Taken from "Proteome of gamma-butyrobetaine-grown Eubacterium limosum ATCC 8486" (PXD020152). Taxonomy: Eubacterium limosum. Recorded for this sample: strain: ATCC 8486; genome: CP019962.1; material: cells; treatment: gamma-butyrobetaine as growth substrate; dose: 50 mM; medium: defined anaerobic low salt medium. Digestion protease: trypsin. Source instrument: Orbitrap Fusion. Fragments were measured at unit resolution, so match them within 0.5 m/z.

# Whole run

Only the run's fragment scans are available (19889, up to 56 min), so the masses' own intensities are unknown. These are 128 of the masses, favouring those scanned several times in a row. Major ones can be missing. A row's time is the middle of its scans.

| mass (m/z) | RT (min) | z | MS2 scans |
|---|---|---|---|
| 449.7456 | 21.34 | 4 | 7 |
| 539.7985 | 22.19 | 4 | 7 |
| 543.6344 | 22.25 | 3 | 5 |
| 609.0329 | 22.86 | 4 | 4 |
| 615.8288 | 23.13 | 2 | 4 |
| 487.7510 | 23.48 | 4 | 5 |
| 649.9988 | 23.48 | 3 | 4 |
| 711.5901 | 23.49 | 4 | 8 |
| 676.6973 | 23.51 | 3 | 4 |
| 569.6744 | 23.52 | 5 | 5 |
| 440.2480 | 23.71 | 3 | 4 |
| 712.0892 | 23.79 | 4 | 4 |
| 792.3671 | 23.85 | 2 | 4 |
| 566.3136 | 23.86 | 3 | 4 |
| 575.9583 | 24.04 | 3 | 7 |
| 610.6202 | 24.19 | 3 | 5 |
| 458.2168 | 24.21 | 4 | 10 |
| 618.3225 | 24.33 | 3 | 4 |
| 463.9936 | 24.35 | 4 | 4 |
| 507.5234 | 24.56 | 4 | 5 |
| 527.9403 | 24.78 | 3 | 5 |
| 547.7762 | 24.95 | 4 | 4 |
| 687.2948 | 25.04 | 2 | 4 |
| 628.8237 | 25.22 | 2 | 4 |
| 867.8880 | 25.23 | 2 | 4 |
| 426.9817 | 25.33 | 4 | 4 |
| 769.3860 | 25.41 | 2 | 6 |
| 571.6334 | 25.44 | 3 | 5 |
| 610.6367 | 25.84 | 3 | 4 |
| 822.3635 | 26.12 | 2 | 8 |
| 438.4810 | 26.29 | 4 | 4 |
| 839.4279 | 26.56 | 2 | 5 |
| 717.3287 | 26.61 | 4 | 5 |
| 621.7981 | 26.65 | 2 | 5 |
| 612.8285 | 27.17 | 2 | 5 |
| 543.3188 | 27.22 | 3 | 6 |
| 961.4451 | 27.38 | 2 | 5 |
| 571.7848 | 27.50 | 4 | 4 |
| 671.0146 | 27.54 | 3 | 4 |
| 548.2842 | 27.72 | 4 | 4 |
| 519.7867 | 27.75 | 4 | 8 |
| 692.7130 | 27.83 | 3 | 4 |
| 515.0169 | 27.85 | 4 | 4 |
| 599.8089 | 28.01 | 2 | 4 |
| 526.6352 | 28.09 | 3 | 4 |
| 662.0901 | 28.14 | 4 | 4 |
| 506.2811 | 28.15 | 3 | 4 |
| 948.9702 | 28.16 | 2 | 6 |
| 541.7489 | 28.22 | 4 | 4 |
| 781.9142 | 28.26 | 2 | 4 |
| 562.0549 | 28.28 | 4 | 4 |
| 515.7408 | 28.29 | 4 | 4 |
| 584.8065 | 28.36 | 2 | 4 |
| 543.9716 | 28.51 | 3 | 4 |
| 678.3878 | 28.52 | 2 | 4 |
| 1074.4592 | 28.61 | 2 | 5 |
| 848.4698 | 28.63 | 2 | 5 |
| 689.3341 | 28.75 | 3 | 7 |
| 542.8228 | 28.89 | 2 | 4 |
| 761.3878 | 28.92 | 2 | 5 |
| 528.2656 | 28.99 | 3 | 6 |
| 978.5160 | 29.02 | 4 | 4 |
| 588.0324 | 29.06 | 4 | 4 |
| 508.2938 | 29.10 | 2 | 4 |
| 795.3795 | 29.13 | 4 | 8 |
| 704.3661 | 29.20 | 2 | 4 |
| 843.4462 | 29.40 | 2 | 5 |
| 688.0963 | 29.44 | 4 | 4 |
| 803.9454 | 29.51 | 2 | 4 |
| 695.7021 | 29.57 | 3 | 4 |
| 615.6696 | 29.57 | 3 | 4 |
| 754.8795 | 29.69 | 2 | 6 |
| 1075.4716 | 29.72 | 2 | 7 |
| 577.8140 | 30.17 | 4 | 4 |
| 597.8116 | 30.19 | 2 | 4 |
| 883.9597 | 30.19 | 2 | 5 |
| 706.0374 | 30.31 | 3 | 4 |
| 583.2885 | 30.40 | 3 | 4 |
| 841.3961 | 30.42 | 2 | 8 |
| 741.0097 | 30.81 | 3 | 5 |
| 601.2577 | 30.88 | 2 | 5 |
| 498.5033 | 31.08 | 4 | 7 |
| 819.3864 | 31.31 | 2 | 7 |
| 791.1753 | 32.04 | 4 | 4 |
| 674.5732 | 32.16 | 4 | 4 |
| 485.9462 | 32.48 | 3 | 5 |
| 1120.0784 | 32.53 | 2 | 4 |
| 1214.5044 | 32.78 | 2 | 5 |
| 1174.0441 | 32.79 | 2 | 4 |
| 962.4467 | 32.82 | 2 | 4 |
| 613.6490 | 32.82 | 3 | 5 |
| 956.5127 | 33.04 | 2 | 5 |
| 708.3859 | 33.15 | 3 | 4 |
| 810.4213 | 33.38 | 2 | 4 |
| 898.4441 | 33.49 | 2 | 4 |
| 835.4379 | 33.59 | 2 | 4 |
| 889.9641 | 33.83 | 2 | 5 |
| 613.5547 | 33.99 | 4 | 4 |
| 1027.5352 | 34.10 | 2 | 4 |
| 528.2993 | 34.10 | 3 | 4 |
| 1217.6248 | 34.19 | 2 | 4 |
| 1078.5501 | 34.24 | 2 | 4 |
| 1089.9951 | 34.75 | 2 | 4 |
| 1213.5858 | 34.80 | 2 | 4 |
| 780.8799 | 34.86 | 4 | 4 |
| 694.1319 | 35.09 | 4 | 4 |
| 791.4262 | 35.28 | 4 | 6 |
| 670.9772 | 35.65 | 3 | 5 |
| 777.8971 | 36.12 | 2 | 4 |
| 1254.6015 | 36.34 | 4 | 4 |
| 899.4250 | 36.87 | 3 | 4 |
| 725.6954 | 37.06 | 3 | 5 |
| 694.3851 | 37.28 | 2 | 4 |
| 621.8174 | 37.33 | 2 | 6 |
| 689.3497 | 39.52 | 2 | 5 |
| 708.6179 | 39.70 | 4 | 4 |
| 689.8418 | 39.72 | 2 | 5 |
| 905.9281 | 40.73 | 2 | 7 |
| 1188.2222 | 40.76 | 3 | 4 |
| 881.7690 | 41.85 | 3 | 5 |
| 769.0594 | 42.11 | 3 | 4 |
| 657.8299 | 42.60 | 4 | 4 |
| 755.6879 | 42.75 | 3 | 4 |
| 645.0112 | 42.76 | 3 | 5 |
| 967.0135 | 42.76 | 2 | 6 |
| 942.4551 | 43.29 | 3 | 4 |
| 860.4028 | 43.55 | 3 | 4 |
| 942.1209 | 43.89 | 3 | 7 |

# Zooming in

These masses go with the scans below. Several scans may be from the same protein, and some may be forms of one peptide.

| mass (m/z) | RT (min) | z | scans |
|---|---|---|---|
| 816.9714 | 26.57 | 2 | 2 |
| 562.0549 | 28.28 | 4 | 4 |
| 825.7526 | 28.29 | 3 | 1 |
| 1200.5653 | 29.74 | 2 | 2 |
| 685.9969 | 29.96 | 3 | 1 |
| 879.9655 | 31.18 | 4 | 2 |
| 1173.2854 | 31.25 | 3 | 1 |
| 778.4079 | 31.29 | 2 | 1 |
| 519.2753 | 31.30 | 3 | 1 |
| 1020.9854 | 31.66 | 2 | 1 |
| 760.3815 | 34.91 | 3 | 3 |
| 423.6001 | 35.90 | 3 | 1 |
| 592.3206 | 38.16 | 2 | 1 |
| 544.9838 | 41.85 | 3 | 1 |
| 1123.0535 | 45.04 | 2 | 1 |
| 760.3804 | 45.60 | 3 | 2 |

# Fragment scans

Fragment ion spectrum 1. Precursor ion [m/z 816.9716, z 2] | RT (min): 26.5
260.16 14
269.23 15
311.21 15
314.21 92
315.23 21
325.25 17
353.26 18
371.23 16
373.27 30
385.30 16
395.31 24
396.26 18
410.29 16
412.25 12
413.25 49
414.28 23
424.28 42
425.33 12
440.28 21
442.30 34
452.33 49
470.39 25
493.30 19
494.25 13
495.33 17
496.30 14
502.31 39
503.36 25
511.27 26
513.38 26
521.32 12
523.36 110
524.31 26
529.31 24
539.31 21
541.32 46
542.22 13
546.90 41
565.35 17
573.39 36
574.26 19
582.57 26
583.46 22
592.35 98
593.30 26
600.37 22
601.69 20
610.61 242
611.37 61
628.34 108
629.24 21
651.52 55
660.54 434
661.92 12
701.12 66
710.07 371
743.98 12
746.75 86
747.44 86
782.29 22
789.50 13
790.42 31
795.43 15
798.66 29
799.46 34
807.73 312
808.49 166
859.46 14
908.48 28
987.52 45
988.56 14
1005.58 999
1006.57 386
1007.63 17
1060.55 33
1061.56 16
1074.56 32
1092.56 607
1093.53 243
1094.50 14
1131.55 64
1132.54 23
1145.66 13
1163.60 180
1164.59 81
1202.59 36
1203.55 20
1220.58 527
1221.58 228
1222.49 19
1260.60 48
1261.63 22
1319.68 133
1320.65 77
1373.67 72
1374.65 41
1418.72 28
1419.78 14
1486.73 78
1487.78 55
Sequence: TIVVGASPTPHAEILK, high, 99%
Source protein: Lipoprotein (B2M23_12520, A0AAC9QV52)
Fragment ions: {"260.16": "y2", "314.21": "b3", "373.27": "y3", "395.31": "b4-H2O", "413.25": "b4", "442.30": "a5", "452.33": "b5-H2O", "470.39": "b5", "502.31": "y4", "513.38": "a6", "523.36": "b6-H2O", "541.32": "b6", "542.22": "b6 13C", "546.90": "y10^2", "573.39": "y5", "600.37": "a7", "610.61": "y12^2", "628.34": "b7", "629.24": "b7 13C", "660.54": "y13^2", "710.07": "y14^2", "790.42": "y7-NH3", "807.73": "precursor-H2O^2", "908.48": "y8", "987.52": "y9-H2O", "1005.58": "y9", "1006.57": "y9 13C", "1060.55": "b11", "1061.56": "b11 13C", "1074.56": "y10-H2O", "1092.56": "y10", "1093.53": "y10 13C", "1131.55": "b12", "1132.54": "b12 13C", "1163.60": "y11", "1164.59": "y11 13C", "1202.59": "y12-H2O", "1220.58": "y12", "1221.58": "y12 13C", "1260.60": "b13", "1261.63": "b13 13C", "1319.68": "y13", "1320.65": "y13 13C", "1373.67": "b14", "1374.65": "b14 13C", "1418.72": "y14", "1419.78": "y14 13C", "1486.73": "b15", "1487.78": "b15 13C"}

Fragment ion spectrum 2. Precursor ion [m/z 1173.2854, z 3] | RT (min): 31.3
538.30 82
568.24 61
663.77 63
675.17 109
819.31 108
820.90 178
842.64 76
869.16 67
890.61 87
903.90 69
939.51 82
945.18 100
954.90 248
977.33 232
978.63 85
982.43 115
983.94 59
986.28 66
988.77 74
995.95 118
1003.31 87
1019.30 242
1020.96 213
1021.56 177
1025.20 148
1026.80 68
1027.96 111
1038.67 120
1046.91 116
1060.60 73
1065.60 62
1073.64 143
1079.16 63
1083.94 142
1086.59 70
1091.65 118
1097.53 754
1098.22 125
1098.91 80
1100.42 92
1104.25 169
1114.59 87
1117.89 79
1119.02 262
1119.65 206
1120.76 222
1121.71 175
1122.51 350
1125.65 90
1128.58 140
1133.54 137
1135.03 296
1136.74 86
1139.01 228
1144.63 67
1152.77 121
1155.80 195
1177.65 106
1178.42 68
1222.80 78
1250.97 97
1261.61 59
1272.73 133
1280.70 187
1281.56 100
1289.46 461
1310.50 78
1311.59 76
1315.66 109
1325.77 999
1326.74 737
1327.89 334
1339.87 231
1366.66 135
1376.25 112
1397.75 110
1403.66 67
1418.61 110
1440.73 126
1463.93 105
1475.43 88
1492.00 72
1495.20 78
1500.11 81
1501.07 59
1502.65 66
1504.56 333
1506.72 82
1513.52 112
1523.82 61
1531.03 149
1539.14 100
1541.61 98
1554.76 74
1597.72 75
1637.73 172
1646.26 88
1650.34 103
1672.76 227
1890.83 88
Sequence: LNPDAGLSATPKDITENPKNLNVQELEAAQLGR picked at isotope +1, fairly high, 90%
Source protein: Lipoprotein (B2M23_12520, A0AAC9QV52)
Fragment ions: {"568.24": "b6", "675.17": "y18^3", "890.61": "y16^2", "982.43": "b19^2", "983.94": "y27^3", "1026.80": "y29^3", "1086.59": "b21-H2O^2", "1097.53": "y31^3", "1114.59": "y10", "1119.02": "y20^2", "1152.77": "b22^2", "1280.70": "b13", "1281.56": "b13 13C", "1289.46": "y23^2", "1339.87": "y24^2", "1418.61": "y26^2", "1440.73": "y13", "1475.43": "y27^2", "1554.76": "y14"}

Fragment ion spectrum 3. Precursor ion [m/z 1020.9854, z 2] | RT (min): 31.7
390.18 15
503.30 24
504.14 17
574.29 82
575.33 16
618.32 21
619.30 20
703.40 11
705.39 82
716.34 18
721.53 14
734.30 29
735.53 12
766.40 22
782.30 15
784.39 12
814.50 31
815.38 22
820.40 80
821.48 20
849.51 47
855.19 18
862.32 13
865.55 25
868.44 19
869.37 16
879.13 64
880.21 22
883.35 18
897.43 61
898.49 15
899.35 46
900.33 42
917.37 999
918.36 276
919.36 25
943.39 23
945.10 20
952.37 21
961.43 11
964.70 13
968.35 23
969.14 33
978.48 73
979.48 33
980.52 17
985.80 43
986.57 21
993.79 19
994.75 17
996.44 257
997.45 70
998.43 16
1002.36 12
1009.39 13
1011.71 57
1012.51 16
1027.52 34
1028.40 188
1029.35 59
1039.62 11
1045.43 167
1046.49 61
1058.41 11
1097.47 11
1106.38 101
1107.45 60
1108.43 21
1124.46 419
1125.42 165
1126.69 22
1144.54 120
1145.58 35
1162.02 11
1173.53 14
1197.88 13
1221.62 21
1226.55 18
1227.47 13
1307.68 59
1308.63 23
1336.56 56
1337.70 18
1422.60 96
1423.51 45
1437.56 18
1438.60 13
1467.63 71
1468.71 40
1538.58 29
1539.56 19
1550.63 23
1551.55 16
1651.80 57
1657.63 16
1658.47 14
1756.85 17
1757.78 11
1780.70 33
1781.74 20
Sequence: ITEFQDYVQPN(deam)MALENK, high, 99%
Source protein: Lipoprotein (B2M23_12520, A0AAC9QV52)
Fragment ions: {"390.18": "y3", "503.30": "y4", "574.29": "y5", "575.33": "y5 13C", "619.30": "b5", "705.39": "y6", "734.30": "b6", "820.40": "y7", "821.48": "y7 13C", "849.51": "y14^2", "897.43": "b7", "898.49": "b7 13C", "899.35": "y8-H2O", "917.37": "y8", "918.36": "y8 13C", "978.48": "b8-H2O", "996.44": "b8", "997.45": "b8 13C", "1027.52": "y9-H2O", "1028.40": "y9-NH3", "1029.35": "y9-NH3 13C", "1045.43": "y9", "1046.49": "y9 13C", "1106.38": "b9-H2O", "1124.46": "b9", "1125.42": "b9 13C", "1144.54": "y10", "1145.58": "y10 13C", "1221.62": "b10", "1307.68": "y11", "1336.56": "b11", "1337.70": "b11 13C", "1422.60": "y12", "1423.51": "y12 13C", "1467.63": "b12", "1468.71": "b12 13C", "1538.58": "b13", "1539.56": "b13 13C", "1550.63": "y13", "1551.55": "y13 13C", "1651.80": "b14", "1780.70": "b15", "1781.74": "b15 13C"}

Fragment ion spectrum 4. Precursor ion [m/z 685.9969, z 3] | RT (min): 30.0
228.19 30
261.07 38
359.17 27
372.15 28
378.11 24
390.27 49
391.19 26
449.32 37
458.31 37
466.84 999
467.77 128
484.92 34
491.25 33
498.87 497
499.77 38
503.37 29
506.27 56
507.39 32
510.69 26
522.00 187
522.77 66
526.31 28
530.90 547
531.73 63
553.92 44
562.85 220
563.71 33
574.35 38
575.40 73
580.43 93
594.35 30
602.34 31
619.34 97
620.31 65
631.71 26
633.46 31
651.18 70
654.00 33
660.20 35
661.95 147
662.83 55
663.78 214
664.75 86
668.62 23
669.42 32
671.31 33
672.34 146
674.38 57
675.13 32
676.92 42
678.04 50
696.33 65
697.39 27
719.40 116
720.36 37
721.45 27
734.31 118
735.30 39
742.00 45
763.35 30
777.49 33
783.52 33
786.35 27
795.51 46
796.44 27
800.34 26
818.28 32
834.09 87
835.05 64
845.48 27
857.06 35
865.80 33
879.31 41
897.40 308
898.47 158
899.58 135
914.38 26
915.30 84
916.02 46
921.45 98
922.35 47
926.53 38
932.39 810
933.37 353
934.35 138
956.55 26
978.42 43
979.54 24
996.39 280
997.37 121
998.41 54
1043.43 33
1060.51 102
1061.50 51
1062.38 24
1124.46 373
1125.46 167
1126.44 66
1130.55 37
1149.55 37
Against scan 3, this peptide measures about 15.01 Da heavier. The peaks in common include scan 3's b5, b6, b7, b8, b9, y3 and y5. Moved by the same mass: scan 3's y8 to 932.39, y9 to 1060.51.
Sequence: ITEFQDYVQPNM(ox)ALENK, high, 99%
Source protein: Lipoprotein (B2M23_12520, A0AAC9QV52)
Fragment ions: {"261.07": "y2", "372.15": "y3-H2O", "390.27": "y3", "466.84": "y8^2", "491.25": "b4", "498.87": "b8^2", "530.90": "y9^2", "562.85": "b9^2", "574.35": "y5", "580.43": "y10^2", "619.34": "b5", "661.95": "y11^2", "719.40": "y12^2", "734.31": "b6", "735.30": "b6 13C", "834.09": "b14^2", "897.40": "b7", "921.45": "y15^2", "932.39": "y8", "933.37": "y8 13C", "996.39": "b8", "997.37": "b8 13C", "1060.51": "y9", "1061.50": "y9 13C", "1124.46": "b9", "1125.46": "b9 13C"}

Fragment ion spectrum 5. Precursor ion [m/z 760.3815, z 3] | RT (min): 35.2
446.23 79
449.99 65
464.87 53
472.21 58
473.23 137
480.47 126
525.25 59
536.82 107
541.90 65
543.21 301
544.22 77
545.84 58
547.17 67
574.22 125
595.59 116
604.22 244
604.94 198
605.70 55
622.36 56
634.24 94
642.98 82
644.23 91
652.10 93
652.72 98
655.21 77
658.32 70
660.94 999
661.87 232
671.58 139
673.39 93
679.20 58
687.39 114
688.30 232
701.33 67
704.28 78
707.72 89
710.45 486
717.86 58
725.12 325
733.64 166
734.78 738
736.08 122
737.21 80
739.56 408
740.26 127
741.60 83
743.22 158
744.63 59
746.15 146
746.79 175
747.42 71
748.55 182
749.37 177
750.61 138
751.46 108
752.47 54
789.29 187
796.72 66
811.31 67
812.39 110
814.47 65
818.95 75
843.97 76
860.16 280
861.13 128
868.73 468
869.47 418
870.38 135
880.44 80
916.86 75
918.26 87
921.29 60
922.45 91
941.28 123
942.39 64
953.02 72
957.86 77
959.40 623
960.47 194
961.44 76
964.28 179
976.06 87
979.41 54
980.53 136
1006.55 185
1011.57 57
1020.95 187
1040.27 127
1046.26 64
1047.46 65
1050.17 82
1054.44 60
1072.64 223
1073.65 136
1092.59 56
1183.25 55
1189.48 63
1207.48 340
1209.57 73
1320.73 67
Sequence: SLQDVDMAVIN(deam)GNYALQADLK, medium, 70% / SLQDVDMAVINGN(deam)YALQADLK, very low, 25%
Positional isomers that this scan does not fully resolve.
Source protein: Lipoprotein (B2M23_12520, A0AAC9QV52)
Fragment ions, assuming the first: {"446.23": "y4", "525.25": "b5-H2O", "536.82": "b10^2", "543.21": "b5", "544.22": "b5 13C", "574.22": "y5", "604.22": "y11^2", "658.32": "b6", "660.94": "y12^2", "687.39": "y6", "710.45": "y13^2", "746.15": "y14^2", "789.29": "b7", "811.31": "y15^2", "868.73": "y16^2", "953.02": "b18^2", "959.40": "b9", "960.47": "b9 13C", "976.06": "y18^2", "1040.27": "y19^2", "1054.44": "b10-H2O", "1092.59": "y10", "1207.48": "y11", "1320.73": "y12"}

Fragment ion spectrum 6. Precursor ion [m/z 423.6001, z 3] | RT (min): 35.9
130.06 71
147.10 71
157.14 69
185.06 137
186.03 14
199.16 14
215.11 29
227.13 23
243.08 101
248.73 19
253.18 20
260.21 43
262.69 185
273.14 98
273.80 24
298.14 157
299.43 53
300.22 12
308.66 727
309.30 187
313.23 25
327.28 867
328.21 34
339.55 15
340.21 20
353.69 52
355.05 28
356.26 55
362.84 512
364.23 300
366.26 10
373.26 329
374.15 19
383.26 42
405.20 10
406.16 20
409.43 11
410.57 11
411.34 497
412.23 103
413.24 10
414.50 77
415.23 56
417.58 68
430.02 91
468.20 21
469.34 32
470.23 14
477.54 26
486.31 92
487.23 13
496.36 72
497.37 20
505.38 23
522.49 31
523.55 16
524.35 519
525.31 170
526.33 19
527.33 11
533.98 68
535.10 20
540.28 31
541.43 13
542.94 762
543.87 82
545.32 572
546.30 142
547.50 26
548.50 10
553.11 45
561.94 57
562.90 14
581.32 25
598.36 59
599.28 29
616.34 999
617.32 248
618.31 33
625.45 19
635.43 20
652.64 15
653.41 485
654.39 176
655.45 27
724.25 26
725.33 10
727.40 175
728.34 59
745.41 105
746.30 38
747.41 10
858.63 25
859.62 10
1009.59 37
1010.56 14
Sequence: ALLLLEAN(deam)GLIK, high, 98%
Source protein: Lipoprotein (B2M23_12520, A0AAC9QV52)
Fragment ions: {"130.06": "y1-NH3", "147.10": "y1", "157.14": "a2", "185.06": "b2", "243.08": "y2-NH3", "260.21": "y2", "262.69": "b5^2", "273.14": "y5^2", "298.14": "b3", "308.66": "y6^2", "327.28": "b6^2", "356.26": "y3-NH3", "362.84": "b7^2", "364.23": "y7-H2O^2", "373.26": "y3", "374.15": "y3 13C", "383.26": "a4", "411.34": "b4 or b8-H2O^2", "430.02": "y8^2", "486.31": "y9^2", "505.38": "b10^2", "524.35": "b5", "525.31": "b5 13C", "542.94": "y10^2", "545.32": "y5", "546.30": "y5 13C", "561.94": "b11^2", "616.34": "y6", "617.32": "y6 13C", "653.41": "b6", "654.39": "b6 13C", "727.40": "y7-H2O", "745.41": "y7", "746.30": "y7 13C", "1009.59": "b10", "1010.56": "b10 13C"}

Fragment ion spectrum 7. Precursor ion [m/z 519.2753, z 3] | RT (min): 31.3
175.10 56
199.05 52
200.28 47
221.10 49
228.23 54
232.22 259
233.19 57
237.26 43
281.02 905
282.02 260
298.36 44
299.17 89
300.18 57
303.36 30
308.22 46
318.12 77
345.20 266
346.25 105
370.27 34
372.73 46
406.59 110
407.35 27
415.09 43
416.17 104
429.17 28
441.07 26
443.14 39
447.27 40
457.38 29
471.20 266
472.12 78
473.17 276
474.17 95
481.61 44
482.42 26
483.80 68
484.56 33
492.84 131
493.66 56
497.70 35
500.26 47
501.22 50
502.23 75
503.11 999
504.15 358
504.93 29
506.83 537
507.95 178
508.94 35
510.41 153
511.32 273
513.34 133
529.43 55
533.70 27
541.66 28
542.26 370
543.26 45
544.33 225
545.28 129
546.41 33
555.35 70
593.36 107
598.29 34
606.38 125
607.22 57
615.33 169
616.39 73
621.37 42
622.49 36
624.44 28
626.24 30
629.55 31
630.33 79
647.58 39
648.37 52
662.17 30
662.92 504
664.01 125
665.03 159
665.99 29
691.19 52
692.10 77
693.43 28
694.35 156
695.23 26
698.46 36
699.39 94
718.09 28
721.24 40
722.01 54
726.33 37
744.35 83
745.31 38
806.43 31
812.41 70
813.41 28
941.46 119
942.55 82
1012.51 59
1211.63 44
Sequence: NLN(deam)VQELEAAQLGR, low, 45% / NLNVQ(deam)ELEAAQLGR, low, 45% / N(deam)LNVQELEAAQLGR, very low, 5%
Positional isomers that this scan does not fully resolve.
Source protein: Lipoprotein (B2M23_12520, A0AAC9QV52)
Fragment ions, assuming the first: {"175.10": "y1", "232.22": "y2", "345.20": "y3", "372.73": "y7^2", "406.59": "b7^2", "471.20": "b8^2", "473.17": "y4", "474.17": "y4 13C", "506.83": "b9^2", "513.34": "precursor-H2O^3", "542.26": "b10^2", "544.33": "y5", "606.38": "b11^2", "615.33": "y6", "616.39": "y6 13C", "662.92": "b12^2", "665.03": "y12^2", "699.39": "b6", "744.35": "y7", "745.31": "y7 13C", "812.41": "b7", "813.41": "b7 13C", "941.46": "b8", "942.55": "b8 13C", "1012.51": "b9", "1211.63": "b11"}

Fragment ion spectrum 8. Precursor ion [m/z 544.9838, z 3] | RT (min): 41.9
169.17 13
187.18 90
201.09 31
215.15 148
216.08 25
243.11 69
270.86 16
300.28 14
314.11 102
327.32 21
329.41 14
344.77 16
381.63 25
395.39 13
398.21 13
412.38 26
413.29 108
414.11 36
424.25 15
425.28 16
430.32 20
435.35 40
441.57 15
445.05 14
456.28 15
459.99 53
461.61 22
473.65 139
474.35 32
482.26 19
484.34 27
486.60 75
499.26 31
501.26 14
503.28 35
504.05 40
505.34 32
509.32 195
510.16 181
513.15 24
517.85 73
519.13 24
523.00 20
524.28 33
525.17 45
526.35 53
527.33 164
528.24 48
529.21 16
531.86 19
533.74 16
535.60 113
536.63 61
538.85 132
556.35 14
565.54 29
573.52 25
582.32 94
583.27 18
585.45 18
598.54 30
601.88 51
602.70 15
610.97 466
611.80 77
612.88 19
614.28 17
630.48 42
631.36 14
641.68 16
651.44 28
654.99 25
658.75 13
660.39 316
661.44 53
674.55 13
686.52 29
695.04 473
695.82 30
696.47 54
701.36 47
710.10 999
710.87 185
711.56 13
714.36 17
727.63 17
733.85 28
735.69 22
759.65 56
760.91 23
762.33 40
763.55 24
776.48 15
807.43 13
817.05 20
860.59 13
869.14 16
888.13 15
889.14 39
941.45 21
Same neutral mass as scan 1, at another charge, but 15 min later. Recurring here: that scan's b3, b4, y12^2, y13^2 and y14^2.
Sequence: TIVVGASPTPHAEILK, high, 99%
Source protein: Lipoprotein (B2M23_12520, A0AAC9QV52)
Fragment ions: {"187.18": "a2 or y3^2", "215.15": "b2", "314.11": "b3", "413.29": "b4", "414.11": "b4 13C", "473.65": "y14^3", "484.34": "y4-H2O", "503.28": "y9^2", "582.32": "y11^2", "610.97": "y12^2", "660.39": "y13^2", "710.10": "y14^2"}

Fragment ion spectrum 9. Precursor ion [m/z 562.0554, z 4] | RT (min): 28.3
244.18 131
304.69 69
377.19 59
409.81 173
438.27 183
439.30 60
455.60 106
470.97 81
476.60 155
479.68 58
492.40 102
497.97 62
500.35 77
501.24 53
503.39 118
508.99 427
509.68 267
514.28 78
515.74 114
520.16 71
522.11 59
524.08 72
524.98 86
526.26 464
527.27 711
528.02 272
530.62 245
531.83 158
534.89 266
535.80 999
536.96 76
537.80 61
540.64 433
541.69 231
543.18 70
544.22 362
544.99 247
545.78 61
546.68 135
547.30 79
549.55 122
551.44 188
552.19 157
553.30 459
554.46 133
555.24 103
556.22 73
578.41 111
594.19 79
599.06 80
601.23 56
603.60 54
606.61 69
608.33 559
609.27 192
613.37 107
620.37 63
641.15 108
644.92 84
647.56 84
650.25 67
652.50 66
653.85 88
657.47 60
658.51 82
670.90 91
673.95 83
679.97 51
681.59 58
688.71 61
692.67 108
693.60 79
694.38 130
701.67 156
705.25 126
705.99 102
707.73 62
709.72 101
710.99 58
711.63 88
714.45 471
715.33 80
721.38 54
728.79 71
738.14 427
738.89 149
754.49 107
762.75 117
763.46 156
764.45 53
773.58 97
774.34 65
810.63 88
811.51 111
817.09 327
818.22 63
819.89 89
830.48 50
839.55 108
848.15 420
Sequence: NGTKLVSAGAVHYEPLGLYAGK, high, 99%
Source protein: Lipoprotein (B2M23_12520, A0AAC9QV52)
Fragment ions: {"438.27": "y4", "439.30": "y4 13C", "508.99": "b15^3", "514.28": "b5", "551.44": "y5", "608.33": "y6", "609.27": "y6 13C", "613.37": "b6", "673.95": "y12^2", "709.72": "y13^2", "714.45": "b14^2", "721.38": "y7", "738.14": "y14^2", "773.58": "y15^2", "817.09": "y16^2", "848.15": "b17^2"}

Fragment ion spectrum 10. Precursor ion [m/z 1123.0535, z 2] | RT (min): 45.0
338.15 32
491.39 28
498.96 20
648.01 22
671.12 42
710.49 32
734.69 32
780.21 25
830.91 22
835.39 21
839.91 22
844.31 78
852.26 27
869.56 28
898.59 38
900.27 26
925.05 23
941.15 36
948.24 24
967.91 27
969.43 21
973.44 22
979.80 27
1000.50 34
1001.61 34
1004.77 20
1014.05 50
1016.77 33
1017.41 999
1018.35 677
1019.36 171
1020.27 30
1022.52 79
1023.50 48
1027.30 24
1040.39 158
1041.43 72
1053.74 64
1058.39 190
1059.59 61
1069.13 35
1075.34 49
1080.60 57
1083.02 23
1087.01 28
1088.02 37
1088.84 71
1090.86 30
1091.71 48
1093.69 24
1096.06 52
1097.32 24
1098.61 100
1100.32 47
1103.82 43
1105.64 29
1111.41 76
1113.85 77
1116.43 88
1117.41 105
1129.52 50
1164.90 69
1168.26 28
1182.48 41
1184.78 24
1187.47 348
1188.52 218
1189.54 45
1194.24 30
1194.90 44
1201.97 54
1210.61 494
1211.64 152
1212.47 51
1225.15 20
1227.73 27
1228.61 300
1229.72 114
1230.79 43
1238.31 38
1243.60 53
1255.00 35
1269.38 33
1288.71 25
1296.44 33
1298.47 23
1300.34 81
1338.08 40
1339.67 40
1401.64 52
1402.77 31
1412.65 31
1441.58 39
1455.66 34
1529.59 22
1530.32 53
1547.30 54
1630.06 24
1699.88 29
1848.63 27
Sequence: SLAELSDGATIAVPNDTTNEAR, fairly high, 90%
Source protein: Lipoprotein (B2M23_12520, A0AAC9QV52)
Fragment ions: {"844.31": "b9", "1017.41": "y9", "1018.35": "y9 13C", "1040.39": "b11-H2O", "1041.43": "b11-H2O 13C", "1058.39": "b11", "1059.59": "b11 13C", "1111.41": "b12-H2O", "1116.43": "y10", "1129.52": "b12", "1187.47": "y11", "1188.52": "y11 13C", "1210.61": "b13-H2O", "1211.64": "b13-H2O 13C", "1228.61": "b13", "1229.72": "b13 13C", "1401.64": "y13", "1402.77": "y13 13C", "1455.66": "y14-NH3", "1529.59": "y15"}

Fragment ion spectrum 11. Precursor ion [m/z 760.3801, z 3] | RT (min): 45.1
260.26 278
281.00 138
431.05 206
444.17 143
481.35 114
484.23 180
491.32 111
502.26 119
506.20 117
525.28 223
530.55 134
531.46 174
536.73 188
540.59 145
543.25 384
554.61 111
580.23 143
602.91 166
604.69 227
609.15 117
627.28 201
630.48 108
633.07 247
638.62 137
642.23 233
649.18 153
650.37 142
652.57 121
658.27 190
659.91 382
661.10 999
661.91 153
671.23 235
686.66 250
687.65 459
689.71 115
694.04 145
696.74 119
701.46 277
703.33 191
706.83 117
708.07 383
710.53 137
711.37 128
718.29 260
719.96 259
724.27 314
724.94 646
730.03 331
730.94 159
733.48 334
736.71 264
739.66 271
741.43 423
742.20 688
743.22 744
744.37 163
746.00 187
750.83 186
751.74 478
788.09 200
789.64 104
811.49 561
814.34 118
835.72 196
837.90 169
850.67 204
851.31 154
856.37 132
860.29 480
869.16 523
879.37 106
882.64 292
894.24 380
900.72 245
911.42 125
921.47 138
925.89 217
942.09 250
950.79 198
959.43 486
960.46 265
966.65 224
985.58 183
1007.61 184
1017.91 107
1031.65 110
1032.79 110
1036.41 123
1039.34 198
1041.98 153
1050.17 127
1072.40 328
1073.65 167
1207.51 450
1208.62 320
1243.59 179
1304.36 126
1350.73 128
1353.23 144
Sequence: SLQDVDMAVIN(deam)GNYALQADLK, low, 50% / SLQDVDMAVINGN(deam)YALQADLK, low, 45%
Positional isomers that this scan does not fully resolve.
Source protein: Lipoprotein (B2M23_12520, A0AAC9QV52)
Fragment ions, assuming the first: {"260.26": "y2", "444.17": "b4", "525.28": "b5-H2O", "536.73": "b10^2", "543.25": "b5", "658.27": "b6", "661.10": "y12^2", "687.65": "y6", "710.53": "y13^2", "746.00": "y14^2", "811.49": "y15^2", "860.29": "b8", "869.16": "y16^2", "921.47": "y8", "959.43": "b9", "960.46": "b9 13C", "1072.40": "b10", "1207.51": "y11", "1208.62": "y11 13C"}

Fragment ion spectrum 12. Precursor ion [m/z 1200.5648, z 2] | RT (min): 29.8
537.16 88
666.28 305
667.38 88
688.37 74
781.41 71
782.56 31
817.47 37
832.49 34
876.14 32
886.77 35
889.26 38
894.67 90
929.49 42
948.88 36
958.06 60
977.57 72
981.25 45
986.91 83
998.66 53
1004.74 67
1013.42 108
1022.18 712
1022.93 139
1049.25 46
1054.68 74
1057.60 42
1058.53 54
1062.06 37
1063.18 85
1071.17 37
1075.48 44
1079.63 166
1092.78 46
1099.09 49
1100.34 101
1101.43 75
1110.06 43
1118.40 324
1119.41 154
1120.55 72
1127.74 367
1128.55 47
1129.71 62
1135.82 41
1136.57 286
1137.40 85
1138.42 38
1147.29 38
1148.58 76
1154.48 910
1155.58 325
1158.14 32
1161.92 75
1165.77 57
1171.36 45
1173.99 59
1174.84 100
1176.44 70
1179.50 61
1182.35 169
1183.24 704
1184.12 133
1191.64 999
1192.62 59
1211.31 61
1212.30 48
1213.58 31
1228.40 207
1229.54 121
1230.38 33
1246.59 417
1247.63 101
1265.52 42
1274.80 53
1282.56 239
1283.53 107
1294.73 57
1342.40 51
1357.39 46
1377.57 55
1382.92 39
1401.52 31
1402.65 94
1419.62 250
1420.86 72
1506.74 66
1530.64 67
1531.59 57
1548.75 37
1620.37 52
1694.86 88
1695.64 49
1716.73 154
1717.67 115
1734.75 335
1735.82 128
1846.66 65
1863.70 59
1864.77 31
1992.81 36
Sequence: ELDANYFQHKPYLDEFNEK, high, 99%
Source protein: Lipoprotein (B2M23_12520, A0AAC9QV52)
Fragment ions: {"537.16": "y4", "666.28": "y5", "667.38": "y5 13C", "688.37": "b6-H2O", "781.41": "y6", "782.56": "y6 13C", "929.49": "y14^2", "981.25": "b8", "986.91": "y15^2", "1022.18": "y16^2", "1063.18": "b17^2", "1079.63": "y17^2", "1100.34": "b9-H2O", "1118.40": "b9", "1119.41": "b9 13C", "1127.74": "b18^2", "1154.48": "y9", "1155.58": "y9 13C", "1191.64": "precursor-H2O^2", "1228.40": "b10-H2O", "1246.59": "b10", "1247.63": "b10 13C", "1265.52": "y10-NH3", "1282.56": "y10", "1283.53": "y10 13C", "1402.65": "y11-NH3", "1419.62": "y11", "1506.74": "b12", "1530.64": "y12-NH3", "1531.59": "y12-NH3 13C", "1694.86": "y13", "1716.73": "b14-H2O", "1717.67": "b14-H2O 13C", "1734.75": "b14", "1735.82": "b14 13C", "1863.70": "b15", "1864.77": "b15 13C", "1992.81": "b16-H2O"}

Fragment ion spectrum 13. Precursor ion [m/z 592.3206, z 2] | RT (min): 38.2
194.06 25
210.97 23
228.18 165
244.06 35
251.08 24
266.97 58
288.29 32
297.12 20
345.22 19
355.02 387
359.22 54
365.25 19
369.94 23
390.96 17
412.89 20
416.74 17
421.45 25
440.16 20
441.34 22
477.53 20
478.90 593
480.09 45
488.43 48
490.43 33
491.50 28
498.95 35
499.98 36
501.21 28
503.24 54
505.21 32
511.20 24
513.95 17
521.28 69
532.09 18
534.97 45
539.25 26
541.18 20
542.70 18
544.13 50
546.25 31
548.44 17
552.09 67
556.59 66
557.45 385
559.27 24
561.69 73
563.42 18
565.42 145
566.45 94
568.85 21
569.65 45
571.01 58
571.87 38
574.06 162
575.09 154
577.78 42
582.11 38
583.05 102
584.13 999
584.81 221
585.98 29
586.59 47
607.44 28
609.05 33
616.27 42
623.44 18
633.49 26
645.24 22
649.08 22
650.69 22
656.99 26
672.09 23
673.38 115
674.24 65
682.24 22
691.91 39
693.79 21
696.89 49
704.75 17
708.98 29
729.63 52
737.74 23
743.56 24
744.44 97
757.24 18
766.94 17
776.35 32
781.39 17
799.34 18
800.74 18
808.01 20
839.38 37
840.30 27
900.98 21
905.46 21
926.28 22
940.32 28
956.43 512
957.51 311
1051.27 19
Sequence: LNPDAGLSATPK, high, 99%
Source protein: Lipoprotein (B2M23_12520, A0AAC9QV52)
Fragment ions: {"228.18": "b2", "244.06": "y2", "345.22": "y3", "478.90": "y10^2", "503.24": "y5", "511.20": "b5", "583.05": "precursor-H2O^2", "584.13": "precursor-NH3^2", "616.27": "y6", "673.38": "y7", "674.24": "y7 13C", "744.44": "y8", "839.38": "b9", "956.43": "y10", "957.51": "y10 13C"}

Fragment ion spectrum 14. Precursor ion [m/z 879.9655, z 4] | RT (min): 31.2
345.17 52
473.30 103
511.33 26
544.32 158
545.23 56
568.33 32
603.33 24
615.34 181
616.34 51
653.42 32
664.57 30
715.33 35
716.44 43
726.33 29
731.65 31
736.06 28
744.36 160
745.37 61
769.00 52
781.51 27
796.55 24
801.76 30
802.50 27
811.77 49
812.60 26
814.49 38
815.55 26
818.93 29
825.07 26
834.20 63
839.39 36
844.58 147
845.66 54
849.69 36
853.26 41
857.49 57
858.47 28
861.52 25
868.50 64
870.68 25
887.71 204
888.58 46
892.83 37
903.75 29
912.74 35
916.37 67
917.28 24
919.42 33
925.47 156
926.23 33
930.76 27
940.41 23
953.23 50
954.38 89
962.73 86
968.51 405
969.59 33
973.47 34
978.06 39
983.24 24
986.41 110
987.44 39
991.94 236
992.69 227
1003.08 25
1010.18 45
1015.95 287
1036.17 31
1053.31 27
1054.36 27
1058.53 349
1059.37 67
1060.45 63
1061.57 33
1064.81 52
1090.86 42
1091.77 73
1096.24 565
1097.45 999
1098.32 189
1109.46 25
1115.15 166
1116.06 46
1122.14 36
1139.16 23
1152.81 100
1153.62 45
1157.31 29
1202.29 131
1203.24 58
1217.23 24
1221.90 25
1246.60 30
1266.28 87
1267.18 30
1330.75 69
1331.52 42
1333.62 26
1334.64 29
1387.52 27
Sequence: LNPDAGLSATPKDITENPKNLNVQELEAAQLGR, high, 99%
Source protein: Lipoprotein (B2M23_12520, A0AAC9QV52)
Fragment ions: {"345.17": "y3", "473.30": "y4", "544.32": "y5", "545.23": "y5 13C", "568.33": "b6", "615.34": "y6", "616.34": "y6 13C", "726.33": "y7-H2O", "744.36": "y7", "745.37": "y7 13C", "839.39": "b9", "844.58": "b24^3", "857.49": "y8", "858.47": "y8 13C", "887.71": "b25^3 or y24-H2O^3", "925.47": "b26^3", "940.41": "b10", "968.51": "b27^3 or y9-H2O", "986.41": "y9", "987.44": "y9 13C", "991.94": "b28^3", "1015.95": "b29^3", "1058.53": "b30^3", "1097.45": "y31^3", "1115.15": "b32^3", "1152.81": "b22^2", "1202.29": "b23^2", "1266.28": "b24^2"}

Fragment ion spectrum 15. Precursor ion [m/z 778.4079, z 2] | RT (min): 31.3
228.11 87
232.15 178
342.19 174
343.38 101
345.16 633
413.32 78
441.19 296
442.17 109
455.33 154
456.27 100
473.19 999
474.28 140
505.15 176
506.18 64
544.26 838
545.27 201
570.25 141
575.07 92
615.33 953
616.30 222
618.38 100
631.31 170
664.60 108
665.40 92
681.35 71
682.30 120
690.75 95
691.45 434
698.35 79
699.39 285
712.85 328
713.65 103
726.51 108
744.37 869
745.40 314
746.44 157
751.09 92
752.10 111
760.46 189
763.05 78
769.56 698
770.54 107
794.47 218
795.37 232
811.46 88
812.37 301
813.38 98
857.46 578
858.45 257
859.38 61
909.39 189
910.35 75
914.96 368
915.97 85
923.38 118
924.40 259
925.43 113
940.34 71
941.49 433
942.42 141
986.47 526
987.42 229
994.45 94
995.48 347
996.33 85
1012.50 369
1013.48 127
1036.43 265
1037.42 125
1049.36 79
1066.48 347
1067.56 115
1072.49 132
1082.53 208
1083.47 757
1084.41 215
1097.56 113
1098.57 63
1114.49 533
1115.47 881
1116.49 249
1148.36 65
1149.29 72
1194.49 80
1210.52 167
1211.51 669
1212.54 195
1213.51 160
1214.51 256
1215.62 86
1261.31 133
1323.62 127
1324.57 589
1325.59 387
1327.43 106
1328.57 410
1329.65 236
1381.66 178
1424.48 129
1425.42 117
Against scan 14, the neutral mass is about 1961.03 Da lighter. Shared peaks include that scan's y3, y4, y5, y6, y7, y8 and y9.
Sequence: NLNVQ(deam)ELEAAQLGR, medium, 70% / NLN(deam)VQELEAAQLGR, very low, 15% / N(deam)LNVQELEAAQLGR, very low, 10%
Positional isomers that this scan does not fully resolve.
Source protein: Lipoprotein (B2M23_12520, A0AAC9QV52)
Fragment ions, assuming the first: {"228.11": "b2", "232.15": "y2", "342.19": "b3", "345.16": "y3", "413.32": "a4", "441.19": "b4", "442.17": "b4 13C", "473.19": "y4", "474.28": "y4 13C", "544.26": "y5", "545.27": "y5 13C", "570.25": "b5", "615.33": "y6", "616.30": "y6 13C", "681.35": "b6-H2O", "682.30": "b6-NH3", "699.39": "b6", "744.37": "y7", "745.40": "y7 13C", "769.56": "precursor-H2O^2", "795.37": "b7-NH3", "812.37": "b7", "813.38": "b7 13C", "857.46": "y8", "858.45": "y8 13C", "923.38": "b8-H2O", "924.40": "b8-NH3", "925.43": "b8-NH3 13C", "941.49": "b8", "942.42": "b8 13C", "986.47": "y9", "987.42": "y9 13C", "994.45": "b9-H2O", "1012.50": "b9", "1013.48": "b9 13C", "1066.48": "b10-NH3", "1067.56": "b10-NH3 13C", "1083.47": "b10", "1084.41": "b10 13C", "1115.47": "y10", "1116.49": "y10 13C", "1194.49": "b11-NH3", "1211.51": "b11", "1212.54": "b11 13C", "1214.51": "y11", "1215.62": "y11 13C", "1324.57": "b12", "1325.59": "b12 13C", "1328.57": "y12", "1329.65": "y12 13C", "1381.66": "b13"}

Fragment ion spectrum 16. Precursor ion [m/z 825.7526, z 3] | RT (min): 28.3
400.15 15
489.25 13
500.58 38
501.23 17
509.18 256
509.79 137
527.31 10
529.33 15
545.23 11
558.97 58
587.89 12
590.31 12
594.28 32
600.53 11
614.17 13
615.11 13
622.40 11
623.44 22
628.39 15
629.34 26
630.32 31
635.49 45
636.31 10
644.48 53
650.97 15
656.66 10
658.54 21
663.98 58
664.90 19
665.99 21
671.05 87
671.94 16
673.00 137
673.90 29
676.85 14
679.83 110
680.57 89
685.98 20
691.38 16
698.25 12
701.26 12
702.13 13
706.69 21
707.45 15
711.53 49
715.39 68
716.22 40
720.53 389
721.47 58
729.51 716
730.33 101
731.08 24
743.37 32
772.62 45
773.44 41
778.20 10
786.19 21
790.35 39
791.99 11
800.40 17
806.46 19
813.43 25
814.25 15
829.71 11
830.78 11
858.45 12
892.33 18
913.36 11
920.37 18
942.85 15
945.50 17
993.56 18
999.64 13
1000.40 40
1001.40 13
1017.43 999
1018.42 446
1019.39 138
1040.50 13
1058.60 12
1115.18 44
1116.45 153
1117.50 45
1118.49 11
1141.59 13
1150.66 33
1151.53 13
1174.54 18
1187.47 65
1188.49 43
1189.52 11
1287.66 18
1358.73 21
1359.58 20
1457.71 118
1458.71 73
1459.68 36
Sequence: TKSLAELSDGATIAVPNDTTNEAR picked at isotope +1, high, 99%
Source protein: Lipoprotein (B2M23_12520, A0AAC9QV52)
Fragment ions: {"509.18": "y9^2", "594.28": "y11^2", "630.32": "b6", "644.48": "b13^2", "671.05": "b14-H2O^2", "679.83": "b14^2", "715.39": "a7", "720.53": "b15-H2O^2", "729.51": "b15^2", "743.37": "b7", "813.43": "b8-NH3", "814.25": "b8-NH3 13C", "1000.40": "y9-NH3", "1001.40": "y9-NH3 13C", "1017.43": "y9", "1018.42": "y9 13C", "1115.18": "b22^2", "1116.45": "y10", "1117.50": "y10 13C", "1150.66": "b23^2", "1187.47": "y11", "1188.49": "y11 13C", "1358.73": "b14", "1359.58": "b14 13C", "1457.71": "b15", "1458.71": "b15 13C"}

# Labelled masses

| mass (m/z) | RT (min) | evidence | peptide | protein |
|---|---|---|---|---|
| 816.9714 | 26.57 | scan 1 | TIVVGASPTPHAEILK | Lipoprotein (A0AAC9QV52) |
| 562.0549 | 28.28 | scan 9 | NGTKLVSAGAVHYEPLGLYAGK | Lipoprotein (A0AAC9QV52) |
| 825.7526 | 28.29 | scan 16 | TKSLAELSDGATIAVPNDTTNEAR picked at isotope +1 | Lipoprotein (A0AAC9QV52) |
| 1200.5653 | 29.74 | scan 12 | ELDANYFQHKPYLDEFNEK | Lipoprotein (A0AAC9QV52) |
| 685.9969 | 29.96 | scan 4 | ITEFQDYVQPNM(ox)ALENK | Lipoprotein (A0AAC9QV52) |
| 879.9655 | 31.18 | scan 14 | LNPDAGLSATPKDITENPKNLNVQELEAAQLGR | Lipoprotein (A0AAC9QV52) |
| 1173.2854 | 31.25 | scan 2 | LNPDAGLSATPKDITENPKNLNVQELEAAQLGR picked at isotope +1 | Lipoprotein (A0AAC9QV52) |
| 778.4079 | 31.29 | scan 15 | NLNVQ(deam)ELEAAQLGR (site uncertain) | Lipoprotein (A0AAC9QV52) |
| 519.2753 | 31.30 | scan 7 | NLN(deam)VQELEAAQLGR (site uncertain) | Lipoprotein (A0AAC9QV52) |
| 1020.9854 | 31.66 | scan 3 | ITEFQDYVQPN(deam)MALENK | Lipoprotein (A0AAC9QV52) |
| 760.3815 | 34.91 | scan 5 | SLQDVDMAVIN(deam)GNYALQADLK (site uncertain) | Lipoprotein (A0AAC9QV52) |
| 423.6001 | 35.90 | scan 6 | ALLLLEAN(deam)GLIK | Lipoprotein (A0AAC9QV52) |
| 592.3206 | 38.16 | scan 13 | LNPDAGLSATPK | Lipoprotein (A0AAC9QV52) |
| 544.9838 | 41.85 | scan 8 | TIVVGASPTPHAEILK | Lipoprotein (A0AAC9QV52) |
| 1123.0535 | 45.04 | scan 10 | SLAELSDGATIAVPNDTTNEAR | Lipoprotein (A0AAC9QV52) |
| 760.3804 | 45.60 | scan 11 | SLQDVDMAVIN(deam)GNYALQADLK (site uncertain) | Lipoprotein (A0AAC9QV52) |

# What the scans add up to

- Scans 1, 2, 3, 4, 5, 6, 7, 8, 9, 10, 11, 12, 13, 14, 15 and 16: 11 peptides of Lipoprotein (B2M23_12520, A0AAC9QV52). These scans cover residues 38-53 and 68-215 of its 277 residues.